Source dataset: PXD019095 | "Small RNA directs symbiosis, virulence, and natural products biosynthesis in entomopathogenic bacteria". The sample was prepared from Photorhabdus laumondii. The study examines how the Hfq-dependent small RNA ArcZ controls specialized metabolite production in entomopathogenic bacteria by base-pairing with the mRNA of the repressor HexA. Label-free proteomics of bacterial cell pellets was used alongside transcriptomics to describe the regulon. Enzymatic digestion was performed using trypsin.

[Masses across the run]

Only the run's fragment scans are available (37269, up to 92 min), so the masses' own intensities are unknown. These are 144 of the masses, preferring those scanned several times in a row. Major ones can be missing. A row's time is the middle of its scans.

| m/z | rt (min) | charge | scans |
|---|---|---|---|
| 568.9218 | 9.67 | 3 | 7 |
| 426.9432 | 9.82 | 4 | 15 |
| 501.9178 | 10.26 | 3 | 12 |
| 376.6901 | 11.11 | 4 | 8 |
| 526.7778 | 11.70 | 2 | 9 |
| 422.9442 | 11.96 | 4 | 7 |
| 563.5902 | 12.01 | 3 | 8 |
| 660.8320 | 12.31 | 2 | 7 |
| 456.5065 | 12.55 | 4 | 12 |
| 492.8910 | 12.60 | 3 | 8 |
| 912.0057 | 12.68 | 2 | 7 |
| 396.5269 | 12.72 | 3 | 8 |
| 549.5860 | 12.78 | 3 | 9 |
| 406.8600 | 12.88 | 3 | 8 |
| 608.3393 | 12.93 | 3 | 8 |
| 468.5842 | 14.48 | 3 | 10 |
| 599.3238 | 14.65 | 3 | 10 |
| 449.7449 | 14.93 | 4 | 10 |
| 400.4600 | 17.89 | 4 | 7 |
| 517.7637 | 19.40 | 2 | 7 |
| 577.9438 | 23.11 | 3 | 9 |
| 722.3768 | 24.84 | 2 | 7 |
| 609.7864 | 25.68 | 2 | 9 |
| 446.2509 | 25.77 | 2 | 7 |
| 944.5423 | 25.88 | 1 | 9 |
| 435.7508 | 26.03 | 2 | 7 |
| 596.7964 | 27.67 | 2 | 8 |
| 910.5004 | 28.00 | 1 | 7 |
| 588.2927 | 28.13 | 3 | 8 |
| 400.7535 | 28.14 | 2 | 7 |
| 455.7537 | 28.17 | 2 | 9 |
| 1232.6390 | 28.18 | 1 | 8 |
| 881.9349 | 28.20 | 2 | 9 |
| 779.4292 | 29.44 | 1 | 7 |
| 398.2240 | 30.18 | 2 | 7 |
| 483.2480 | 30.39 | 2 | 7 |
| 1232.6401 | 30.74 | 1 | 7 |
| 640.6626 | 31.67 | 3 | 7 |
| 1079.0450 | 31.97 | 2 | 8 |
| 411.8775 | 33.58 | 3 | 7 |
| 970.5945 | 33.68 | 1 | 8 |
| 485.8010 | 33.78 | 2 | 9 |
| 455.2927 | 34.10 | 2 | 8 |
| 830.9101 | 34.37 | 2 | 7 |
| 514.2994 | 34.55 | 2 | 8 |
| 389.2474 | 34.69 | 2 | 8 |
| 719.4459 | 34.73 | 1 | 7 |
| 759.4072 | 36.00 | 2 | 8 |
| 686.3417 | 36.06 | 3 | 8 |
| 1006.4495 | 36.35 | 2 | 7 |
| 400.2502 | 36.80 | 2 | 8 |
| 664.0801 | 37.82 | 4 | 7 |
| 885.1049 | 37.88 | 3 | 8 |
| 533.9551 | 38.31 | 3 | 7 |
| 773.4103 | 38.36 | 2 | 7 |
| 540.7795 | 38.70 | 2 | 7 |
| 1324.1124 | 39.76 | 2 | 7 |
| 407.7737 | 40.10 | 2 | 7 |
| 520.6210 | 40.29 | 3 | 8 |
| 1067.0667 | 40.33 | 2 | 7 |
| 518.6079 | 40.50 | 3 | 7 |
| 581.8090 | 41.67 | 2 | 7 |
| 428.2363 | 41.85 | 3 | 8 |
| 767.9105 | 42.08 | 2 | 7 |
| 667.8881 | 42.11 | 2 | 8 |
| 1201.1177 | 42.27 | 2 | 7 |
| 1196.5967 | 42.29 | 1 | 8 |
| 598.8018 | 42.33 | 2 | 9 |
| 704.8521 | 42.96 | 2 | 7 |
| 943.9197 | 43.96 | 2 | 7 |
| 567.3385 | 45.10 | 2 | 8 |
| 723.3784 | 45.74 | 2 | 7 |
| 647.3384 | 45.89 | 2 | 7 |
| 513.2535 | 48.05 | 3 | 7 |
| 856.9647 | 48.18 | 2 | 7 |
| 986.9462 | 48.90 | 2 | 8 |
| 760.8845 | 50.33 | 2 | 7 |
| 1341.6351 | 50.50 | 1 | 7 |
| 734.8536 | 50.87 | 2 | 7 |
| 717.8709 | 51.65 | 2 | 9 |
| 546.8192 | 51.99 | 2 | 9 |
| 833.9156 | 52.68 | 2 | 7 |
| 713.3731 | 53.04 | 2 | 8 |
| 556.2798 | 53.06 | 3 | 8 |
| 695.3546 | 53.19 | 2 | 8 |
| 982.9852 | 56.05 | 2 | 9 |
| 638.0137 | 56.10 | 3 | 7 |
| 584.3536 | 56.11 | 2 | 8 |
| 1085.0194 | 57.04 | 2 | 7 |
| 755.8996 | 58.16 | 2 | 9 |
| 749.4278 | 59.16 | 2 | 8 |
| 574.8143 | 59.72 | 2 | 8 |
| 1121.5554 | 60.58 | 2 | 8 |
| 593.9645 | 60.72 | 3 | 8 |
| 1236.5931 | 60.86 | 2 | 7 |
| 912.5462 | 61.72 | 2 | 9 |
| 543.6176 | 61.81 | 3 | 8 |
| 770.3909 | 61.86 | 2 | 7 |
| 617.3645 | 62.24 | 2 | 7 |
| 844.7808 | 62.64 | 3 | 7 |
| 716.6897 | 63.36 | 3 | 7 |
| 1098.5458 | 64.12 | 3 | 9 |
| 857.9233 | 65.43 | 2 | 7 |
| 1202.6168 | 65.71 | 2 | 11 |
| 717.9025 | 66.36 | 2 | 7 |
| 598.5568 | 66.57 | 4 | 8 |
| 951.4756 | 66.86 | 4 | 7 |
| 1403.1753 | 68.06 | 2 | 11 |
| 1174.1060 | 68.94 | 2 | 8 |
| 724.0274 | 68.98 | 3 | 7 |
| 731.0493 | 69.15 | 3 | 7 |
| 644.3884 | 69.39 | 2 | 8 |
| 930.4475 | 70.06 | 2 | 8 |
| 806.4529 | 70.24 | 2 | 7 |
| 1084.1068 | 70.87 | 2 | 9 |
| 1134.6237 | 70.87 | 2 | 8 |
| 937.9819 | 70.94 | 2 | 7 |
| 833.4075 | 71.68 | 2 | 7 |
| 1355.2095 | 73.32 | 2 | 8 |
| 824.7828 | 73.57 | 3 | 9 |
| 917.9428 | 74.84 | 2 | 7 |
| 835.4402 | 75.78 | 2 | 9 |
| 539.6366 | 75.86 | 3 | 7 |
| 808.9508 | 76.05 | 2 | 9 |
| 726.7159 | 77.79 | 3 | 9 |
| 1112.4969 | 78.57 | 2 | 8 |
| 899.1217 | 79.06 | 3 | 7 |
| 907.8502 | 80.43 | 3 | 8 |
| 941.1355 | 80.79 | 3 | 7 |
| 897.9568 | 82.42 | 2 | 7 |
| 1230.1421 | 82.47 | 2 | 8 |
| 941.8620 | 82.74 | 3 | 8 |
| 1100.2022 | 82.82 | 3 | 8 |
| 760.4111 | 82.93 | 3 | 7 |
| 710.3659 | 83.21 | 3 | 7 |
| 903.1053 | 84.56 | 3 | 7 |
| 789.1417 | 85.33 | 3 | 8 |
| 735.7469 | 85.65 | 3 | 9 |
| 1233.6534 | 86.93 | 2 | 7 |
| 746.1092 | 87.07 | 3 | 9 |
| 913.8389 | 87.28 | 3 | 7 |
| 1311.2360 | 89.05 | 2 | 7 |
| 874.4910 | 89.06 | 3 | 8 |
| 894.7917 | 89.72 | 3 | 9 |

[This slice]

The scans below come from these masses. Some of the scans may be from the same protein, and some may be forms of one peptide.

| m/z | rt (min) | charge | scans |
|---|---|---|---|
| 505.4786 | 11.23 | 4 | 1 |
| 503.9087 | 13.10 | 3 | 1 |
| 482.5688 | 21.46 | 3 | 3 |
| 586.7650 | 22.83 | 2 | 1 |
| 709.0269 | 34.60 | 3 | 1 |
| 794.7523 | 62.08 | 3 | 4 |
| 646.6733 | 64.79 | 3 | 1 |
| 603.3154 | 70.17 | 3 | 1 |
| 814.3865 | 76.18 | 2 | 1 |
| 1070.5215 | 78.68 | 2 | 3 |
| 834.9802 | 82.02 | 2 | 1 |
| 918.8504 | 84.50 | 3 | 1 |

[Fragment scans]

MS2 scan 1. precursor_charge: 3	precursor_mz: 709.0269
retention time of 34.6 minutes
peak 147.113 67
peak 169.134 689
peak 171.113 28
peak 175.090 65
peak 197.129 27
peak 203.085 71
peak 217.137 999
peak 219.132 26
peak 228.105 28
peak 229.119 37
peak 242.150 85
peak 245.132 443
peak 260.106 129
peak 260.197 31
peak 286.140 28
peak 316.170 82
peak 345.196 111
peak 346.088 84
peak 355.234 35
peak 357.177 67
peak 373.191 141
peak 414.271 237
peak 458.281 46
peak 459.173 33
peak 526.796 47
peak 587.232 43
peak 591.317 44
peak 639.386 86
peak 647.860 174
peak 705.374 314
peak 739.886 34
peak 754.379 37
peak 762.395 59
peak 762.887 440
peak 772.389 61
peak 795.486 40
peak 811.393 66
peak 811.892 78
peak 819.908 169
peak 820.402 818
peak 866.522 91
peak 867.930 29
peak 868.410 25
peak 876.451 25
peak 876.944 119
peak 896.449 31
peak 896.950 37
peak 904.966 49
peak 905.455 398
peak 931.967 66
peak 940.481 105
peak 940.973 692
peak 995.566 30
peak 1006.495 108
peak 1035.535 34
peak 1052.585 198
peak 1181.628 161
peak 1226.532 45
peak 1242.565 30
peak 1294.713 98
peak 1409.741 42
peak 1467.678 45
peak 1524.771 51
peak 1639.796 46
Assignments: no assignments
Possible sequences: unknown

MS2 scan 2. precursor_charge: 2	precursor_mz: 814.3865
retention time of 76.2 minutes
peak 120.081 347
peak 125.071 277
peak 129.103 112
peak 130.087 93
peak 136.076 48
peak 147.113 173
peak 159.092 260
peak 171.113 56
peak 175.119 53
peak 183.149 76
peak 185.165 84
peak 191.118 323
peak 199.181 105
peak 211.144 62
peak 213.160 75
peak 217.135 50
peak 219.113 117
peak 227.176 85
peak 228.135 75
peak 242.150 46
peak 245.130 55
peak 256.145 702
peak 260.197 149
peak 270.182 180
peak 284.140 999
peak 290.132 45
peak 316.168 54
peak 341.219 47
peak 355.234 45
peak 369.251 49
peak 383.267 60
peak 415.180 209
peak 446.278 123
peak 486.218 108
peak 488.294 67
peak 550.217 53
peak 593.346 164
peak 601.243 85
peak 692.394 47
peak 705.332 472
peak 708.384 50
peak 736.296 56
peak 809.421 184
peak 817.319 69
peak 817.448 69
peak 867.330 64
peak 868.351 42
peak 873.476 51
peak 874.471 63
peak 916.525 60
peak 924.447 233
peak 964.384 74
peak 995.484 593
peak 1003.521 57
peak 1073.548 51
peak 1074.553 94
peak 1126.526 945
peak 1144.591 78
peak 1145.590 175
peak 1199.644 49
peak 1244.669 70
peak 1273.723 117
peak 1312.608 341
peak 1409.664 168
Assignments: 284.140 is int(PW), 1126.526 is y9, 256.145 is int(PW-CO), 995.484 is y8, 705.332 is y11^2, 120.081 is F immonium, 1312.608 is y10, 191.118 is a2, 159.092 is W immonium, 924.447 is y7, 415.180 is int(PWM), 809.421 is y6, 147.113 is y1, 1409.664 is y11, 593.346 is y4, 260.197 is y2, 446.278 is y3, 219.113 is b2, 129.103 is y1-H2O, 486.218 is int(PWMA), 130.087 is y1-NH3, 601.243 is int(PWMAD), 245.130 is int(FP), 316.168 is b3, 217.135 is int(FP-CO)
Possible sequences:
- AFPWMADTDFWLK (confidence 99%)
From: Stress response kinase A (srkA, A0A6L9JJK0)
Probably co-isolated: IIQPFLVDITPLMK, charge 2, m/z 814.48; its peaks: 227.176 is b2, 355.234 is b3, 488.294 is y4, 817.448 is y7, 916.525 is y8, 1273.723 is y11

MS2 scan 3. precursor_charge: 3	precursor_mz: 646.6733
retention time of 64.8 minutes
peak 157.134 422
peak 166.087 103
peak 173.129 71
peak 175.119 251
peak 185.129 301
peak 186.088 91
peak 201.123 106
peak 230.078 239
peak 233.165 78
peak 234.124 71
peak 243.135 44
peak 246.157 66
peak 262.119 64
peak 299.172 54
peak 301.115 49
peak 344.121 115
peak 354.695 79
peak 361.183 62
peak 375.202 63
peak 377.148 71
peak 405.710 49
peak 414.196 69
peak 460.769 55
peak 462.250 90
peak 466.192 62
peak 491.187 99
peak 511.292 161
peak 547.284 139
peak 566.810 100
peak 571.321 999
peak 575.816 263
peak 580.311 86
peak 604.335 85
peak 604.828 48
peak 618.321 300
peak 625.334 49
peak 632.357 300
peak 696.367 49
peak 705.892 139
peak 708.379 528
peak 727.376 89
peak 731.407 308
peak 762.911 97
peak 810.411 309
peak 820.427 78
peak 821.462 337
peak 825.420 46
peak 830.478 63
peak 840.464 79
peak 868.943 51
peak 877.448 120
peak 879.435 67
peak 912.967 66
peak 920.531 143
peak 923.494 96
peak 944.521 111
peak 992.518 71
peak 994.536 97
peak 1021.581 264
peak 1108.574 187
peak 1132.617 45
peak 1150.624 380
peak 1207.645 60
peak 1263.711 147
Assignments: 571.321 is y5, 708.379 is y6, 157.134 is a2, 1150.624 is y10, 821.462 is y7, 185.129 is b2, 632.357 is y11^2, 1021.581 is y9, 575.816 is y10^2, 175.119 is y1, 230.078 is int(ND), 511.292 is y9^2, 1263.711 is y11, 920.531 is y8, 547.284 is y14^3, 705.892 is y12^2, 877.448 is y15^2, 344.121 is int(NDN), 201.123 is int(TV), 566.810 is y10-H2O^2, 491.187 is int(NDNF), 762.911 is y13^2, 186.088 is int(AN), 354.695 is y6^2, 820.427 is y14^2, 173.129 is int(TV-CO), 234.124 is int(NF-CO), 377.148 is int(DNF), 414.196 is b4, 912.967 is y16^2, 262.119 is int(NF), 375.202 is int(NFI), 361.183 is y3, 460.769 is y8^2, 299.172 is b3, 868.943 is y15-NH3^2, 301.115 is int(AND), 1132.617 is y10-H2O, 243.135 is int(IE)
Possible sequences:
- LANDNFIETVLHPIADR (confidence 99%)
From: DNA 3'-5' helicase (GPY51_10435, A0A6L9JJ40)

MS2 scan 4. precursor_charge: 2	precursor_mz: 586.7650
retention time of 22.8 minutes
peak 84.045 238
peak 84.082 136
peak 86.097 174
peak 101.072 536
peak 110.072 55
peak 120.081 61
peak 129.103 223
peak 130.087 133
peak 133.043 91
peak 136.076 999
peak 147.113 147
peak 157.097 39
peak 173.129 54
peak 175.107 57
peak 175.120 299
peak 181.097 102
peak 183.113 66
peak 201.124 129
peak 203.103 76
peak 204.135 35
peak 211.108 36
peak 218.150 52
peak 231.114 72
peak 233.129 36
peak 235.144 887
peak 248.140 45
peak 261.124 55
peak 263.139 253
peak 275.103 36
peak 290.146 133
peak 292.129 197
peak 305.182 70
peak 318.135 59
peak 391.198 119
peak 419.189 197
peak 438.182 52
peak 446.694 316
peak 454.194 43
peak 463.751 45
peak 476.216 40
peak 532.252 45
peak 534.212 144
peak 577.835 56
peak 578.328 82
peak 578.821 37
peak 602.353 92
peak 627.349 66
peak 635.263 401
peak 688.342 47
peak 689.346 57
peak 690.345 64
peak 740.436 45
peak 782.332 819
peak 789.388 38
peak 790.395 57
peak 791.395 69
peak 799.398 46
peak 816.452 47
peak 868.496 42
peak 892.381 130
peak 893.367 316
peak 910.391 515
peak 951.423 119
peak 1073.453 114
Assignments: 136.076 is Y immonium, 235.144 is a2, 782.332 is y6, 101.072 is Q immonium, 910.391 is y7, 635.263 is y5, 893.367 is y7-NH3, 446.694 is y7-H2O^2, 175.120 is y1, 263.139 is b2, 84.045 is E-H2O immonium, 419.189 is y3, 292.129 is int(YQ), 534.212 is y4, 290.146 is y2, 892.381 is y7-H2O, 391.198 is b3, 1073.453 is y8, 120.081 is F immonium, 318.135 is y5^2
Possible sequences:
- VYQFTDEDR (confidence 99%)
From: Stress response kinase A (srkA, A0A6L9JJK0)

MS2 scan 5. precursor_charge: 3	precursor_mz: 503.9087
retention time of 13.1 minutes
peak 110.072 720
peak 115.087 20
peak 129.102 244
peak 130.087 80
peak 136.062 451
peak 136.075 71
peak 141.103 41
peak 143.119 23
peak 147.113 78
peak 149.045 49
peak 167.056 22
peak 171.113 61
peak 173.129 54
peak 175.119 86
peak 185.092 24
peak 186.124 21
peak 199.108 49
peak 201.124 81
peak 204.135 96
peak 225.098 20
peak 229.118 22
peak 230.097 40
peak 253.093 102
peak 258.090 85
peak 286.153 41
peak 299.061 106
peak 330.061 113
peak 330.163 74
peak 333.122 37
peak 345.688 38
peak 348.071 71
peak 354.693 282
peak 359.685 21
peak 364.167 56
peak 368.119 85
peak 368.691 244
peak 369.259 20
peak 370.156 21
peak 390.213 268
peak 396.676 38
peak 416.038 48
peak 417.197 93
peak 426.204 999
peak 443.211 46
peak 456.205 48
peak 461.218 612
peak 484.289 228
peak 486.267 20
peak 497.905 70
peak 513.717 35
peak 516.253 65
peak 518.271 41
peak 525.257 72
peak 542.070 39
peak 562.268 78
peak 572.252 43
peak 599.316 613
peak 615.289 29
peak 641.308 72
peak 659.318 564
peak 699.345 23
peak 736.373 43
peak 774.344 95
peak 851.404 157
Assignments: 426.204 is b7^2, 110.072 is H immonium, 599.316 is b5, 461.218 is y4, 659.318 is y6, 368.691 is b6^2, 129.102 is y1-H2O, 484.289 is b4, 851.404 is b7, 253.093 is int(DH), 204.135 is y2, 774.344 is y7, 417.197 is b7-H2O^2, 258.090 is int(PC[+57.0215]), 368.119 is int(DDH), 201.124 is int(LD-CO), 130.087 is y1-NH3, 562.268 is y5, 147.113 is y1, 330.163 is y6^2, 525.257 is b9^2, 641.308 is y6-H2O, 497.905 is parent-H2O^3, 516.253 is b9-H2O^2, 171.113 is int(PT-CO), 364.167 is y3, 199.108 is int(PT), 456.205 is y8^2, 443.211 is y4-H2O, 736.373 is b6, 230.097 is int(PC[+57.0215]-CO), 513.717 is y9^2, 229.118 is int(LD), 359.685 is b6-H2O^2, 186.124 is y2-H2O, 369.259 is b3, 225.098 is int(DH-CO)
Possible sequences:
- RVLDDHDPTPC[+57.0215]GK (confidence 99%)
From: DNA 3'-5' helicase (GPY51_10435, A0A6L9JJ40)

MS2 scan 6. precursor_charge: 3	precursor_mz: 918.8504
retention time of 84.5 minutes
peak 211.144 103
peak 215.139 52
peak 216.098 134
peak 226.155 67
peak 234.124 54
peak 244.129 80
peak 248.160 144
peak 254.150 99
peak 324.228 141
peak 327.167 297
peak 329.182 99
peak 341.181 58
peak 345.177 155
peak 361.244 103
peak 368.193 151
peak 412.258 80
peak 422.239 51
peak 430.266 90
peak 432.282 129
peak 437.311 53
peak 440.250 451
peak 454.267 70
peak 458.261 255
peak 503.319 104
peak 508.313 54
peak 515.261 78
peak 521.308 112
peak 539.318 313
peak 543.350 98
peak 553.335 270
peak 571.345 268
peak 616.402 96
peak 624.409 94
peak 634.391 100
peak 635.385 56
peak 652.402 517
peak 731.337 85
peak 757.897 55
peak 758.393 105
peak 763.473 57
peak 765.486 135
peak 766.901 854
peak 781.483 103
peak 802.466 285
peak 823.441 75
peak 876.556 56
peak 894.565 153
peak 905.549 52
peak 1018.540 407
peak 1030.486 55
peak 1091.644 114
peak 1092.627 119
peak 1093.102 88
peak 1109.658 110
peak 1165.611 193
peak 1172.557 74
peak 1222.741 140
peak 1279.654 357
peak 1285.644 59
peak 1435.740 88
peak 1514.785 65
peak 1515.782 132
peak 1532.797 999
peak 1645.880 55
Assignments: no assignments
Possible sequences: not identified

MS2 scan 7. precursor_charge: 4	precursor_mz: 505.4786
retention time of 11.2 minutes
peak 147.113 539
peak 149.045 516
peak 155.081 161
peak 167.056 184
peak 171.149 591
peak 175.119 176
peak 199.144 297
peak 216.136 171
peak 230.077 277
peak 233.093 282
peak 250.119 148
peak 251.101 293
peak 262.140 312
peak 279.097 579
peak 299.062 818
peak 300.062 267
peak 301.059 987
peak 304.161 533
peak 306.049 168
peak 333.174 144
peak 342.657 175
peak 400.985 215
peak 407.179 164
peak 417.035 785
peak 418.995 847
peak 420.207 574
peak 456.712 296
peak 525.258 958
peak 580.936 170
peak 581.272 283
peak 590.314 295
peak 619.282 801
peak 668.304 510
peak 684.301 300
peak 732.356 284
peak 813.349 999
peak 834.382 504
Assignments: no assignments
Possible sequences: not identified

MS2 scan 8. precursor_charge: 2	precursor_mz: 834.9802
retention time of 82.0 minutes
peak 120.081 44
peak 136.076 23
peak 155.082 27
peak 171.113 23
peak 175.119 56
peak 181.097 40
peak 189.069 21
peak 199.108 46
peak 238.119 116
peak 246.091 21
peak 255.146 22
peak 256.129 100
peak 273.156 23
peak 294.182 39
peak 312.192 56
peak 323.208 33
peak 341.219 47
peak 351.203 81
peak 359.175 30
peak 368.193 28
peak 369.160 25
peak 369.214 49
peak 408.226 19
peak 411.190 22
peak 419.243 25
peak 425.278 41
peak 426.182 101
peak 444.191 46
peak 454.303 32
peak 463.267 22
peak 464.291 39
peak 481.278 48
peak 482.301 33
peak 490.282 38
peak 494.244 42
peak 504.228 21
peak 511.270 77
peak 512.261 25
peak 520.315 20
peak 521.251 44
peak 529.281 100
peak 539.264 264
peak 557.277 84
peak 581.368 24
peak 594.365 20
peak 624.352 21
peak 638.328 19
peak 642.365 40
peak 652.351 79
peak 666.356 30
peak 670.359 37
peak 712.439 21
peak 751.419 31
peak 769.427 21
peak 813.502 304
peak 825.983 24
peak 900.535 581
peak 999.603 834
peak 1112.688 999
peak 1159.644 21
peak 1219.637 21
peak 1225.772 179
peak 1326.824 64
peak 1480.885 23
Assignments: 1112.688 is y10, 999.603 is y9, 900.535 is y8, 813.502 is y7, 539.264 is b6-H2O, 1225.772 is y11, 238.119 is int(GPT-H2O), 426.182 is b5-H2O, 529.281 is a6, 256.129 is int(GPT), 557.277 is b6, 652.351 is b7-H2O, 1326.824 is y12, 175.119 is y1, 312.192 is int(PTI), 369.214 is int(GPTI), 444.191 is b5, 199.108 is int(PT), 425.278 is int(PTII), 181.097 is int(PT-H2O), 642.365 is a7, 294.182 is int(PTI-H2O), 490.282 is y4, 670.359 is b7, 751.419 is b8-H2O, 155.082 is int(GP), 419.243 is y3, 825.983 is parent-H2O^2, 171.113 is int(PT-CO), 1480.885 is y14, 189.069 is b2, 246.091 is b3, 712.439 is y13^2, 769.427 is b8
Possible sequences:
- GMGPTIIVSPLLALMR (confidence 99%)
From: DNA 3'-5' helicase (GPY51_10435, A0A6L9JJ40)

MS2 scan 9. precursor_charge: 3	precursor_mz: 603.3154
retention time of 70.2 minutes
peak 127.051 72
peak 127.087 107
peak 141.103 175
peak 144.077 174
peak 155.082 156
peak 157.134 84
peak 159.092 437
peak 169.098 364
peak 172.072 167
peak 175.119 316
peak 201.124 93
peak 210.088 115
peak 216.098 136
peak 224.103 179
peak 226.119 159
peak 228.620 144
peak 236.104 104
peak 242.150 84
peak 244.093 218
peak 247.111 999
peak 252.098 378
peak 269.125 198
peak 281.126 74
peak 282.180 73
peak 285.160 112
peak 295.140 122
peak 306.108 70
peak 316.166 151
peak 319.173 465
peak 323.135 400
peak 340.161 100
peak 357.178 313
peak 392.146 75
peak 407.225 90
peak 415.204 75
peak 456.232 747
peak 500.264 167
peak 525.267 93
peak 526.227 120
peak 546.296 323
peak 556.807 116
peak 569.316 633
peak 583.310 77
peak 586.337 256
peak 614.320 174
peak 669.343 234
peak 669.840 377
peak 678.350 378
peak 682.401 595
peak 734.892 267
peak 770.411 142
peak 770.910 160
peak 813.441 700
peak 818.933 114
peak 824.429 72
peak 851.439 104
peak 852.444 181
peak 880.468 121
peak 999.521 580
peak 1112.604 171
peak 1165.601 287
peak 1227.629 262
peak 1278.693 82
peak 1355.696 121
Assignments: 456.232 is y4, 813.441 is y7, 569.316 is y5, 682.401 is y6, 999.521 is y8, 319.173 is y3, 159.092 is W immonium, 323.135 is b4-NH3, 252.098 is b3-NH3, 678.350 is y11^2, 669.840 is y11-NH3^2, 169.098 is int(PA), 546.296 is y14^3, 175.119 is y1, 357.178 is int(IQD), 734.892 is y12^2, 1227.629 is y10, 669.343 is y11-H2O^2, 244.093 is int(QD), 269.125 is b3, 141.103 is int(PA-CO), 614.320 is y10^2, 144.077 is a2, 1112.604 is y9, 500.264 is y8^2, 172.072 is b2, 770.910 is y13^2 13C, 226.119 is int(GPA), 155.082 is int(GP), 228.620 is y4^2, 770.411 is y13^2, 216.098 is int(QD-CO), 1355.696 is y11, 556.807 is y9^2, 818.933 is y14^2, 285.160 is y5^2, 127.087 is int(GP-CO), 340.161 is b4, 525.267 is int(PAIQD), 407.225 is y7^2, 242.150 is int(IQ), 415.204 is int(DLW), 282.180 is int(PAI)
Possible sequences:
- NGPAIQDLWMLLHGSR (confidence 99%)
From: Stress response kinase A (srkA, A0A6L9JJK0)

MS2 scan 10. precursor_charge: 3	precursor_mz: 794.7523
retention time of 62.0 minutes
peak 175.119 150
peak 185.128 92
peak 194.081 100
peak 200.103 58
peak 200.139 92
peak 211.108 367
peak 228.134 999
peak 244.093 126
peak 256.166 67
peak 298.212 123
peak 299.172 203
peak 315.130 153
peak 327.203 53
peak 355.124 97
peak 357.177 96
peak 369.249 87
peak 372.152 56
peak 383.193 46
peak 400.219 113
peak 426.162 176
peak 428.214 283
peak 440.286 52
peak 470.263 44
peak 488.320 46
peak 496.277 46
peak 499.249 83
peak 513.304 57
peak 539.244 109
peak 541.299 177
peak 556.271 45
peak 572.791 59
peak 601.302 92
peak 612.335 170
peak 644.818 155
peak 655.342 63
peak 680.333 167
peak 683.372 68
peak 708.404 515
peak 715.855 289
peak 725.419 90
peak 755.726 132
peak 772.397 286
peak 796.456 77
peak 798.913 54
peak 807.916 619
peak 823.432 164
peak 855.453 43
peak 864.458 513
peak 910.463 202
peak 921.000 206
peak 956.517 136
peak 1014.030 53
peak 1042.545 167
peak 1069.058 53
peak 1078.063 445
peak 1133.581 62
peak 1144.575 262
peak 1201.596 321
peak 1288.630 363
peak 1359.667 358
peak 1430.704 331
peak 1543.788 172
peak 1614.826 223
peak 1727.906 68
Assignments: no assignments
Possible sequences: not identified

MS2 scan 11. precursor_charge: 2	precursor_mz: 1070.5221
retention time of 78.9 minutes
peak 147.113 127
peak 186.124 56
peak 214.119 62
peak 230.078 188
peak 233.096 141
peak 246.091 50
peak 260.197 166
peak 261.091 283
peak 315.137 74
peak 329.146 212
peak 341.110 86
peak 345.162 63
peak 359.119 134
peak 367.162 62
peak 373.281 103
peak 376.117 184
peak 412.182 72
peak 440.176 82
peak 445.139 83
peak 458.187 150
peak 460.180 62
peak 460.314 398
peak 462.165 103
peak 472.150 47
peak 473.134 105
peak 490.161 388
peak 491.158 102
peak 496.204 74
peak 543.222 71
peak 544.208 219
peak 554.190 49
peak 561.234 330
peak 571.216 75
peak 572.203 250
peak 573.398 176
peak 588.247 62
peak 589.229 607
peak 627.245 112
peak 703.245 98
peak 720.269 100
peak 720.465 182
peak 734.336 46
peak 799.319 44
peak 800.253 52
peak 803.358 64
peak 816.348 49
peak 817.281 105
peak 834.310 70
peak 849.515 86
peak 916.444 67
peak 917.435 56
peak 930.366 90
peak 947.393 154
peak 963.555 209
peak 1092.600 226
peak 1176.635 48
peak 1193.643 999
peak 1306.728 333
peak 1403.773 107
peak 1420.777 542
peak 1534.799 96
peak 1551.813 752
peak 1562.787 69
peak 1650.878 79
Assignments: no assignments
Possible sequences: unknown

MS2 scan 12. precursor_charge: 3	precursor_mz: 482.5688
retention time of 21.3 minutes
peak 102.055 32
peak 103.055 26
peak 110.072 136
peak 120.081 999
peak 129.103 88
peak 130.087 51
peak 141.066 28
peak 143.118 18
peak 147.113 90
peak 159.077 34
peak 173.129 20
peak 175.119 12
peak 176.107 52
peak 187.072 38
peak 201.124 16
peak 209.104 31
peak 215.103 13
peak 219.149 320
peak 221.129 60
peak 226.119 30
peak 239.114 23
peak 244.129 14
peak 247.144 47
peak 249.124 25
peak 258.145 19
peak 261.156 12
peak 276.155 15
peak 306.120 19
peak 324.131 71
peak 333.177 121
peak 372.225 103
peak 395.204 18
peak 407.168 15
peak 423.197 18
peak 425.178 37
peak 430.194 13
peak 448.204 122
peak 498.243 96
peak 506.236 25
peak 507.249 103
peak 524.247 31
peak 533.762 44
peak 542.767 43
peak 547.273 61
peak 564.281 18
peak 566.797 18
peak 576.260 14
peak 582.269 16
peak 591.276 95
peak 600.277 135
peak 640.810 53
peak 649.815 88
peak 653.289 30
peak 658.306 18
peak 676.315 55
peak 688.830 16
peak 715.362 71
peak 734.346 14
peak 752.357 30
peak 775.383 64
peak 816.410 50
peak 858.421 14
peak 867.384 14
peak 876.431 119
Assignments: no assignments
Possible sequences: unidentified

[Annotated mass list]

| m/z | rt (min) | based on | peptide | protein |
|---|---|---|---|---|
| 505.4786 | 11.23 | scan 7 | unknown | - |
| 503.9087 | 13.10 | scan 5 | RVLDDHDPTPC[+57.0215]GK | DNA 3'-5' helicase (A0A6L9JJ40) |
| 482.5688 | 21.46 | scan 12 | unknown | - |
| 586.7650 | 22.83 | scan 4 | VYQFTDEDR | srkA |
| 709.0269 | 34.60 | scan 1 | unknown | - |
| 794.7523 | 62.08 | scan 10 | unknown | - |
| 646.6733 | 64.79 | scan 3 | LANDNFIETVLHPIADR | DNA 3'-5' helicase (A0A6L9JJ40) |
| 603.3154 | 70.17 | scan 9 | NGPAIQDLWMLLHGSR | srkA |
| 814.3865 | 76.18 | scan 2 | AFPWMADTDFWLK | srkA |
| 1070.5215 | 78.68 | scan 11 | unknown | - |
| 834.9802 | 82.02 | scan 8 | GMGPTIIVSPLLALMR | DNA 3'-5' helicase (A0A6L9JJ40) |
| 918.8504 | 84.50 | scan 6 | unknown | - |

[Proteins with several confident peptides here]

- Scans 2, 4 and 9: 3 peptides of Stress response kinase A (srkA, A0A6L9JJK0). These scans cover residues 43-51, 225-240 and 295-307 of its 330 residues.
- Scans 3, 5 and 8: 3 peptides of DNA 3'-5' helicase (GPY51_10435, A0A6L9JJ40). These scans cover residues 64-79, 125-141 and 467-479 of its 700 residues.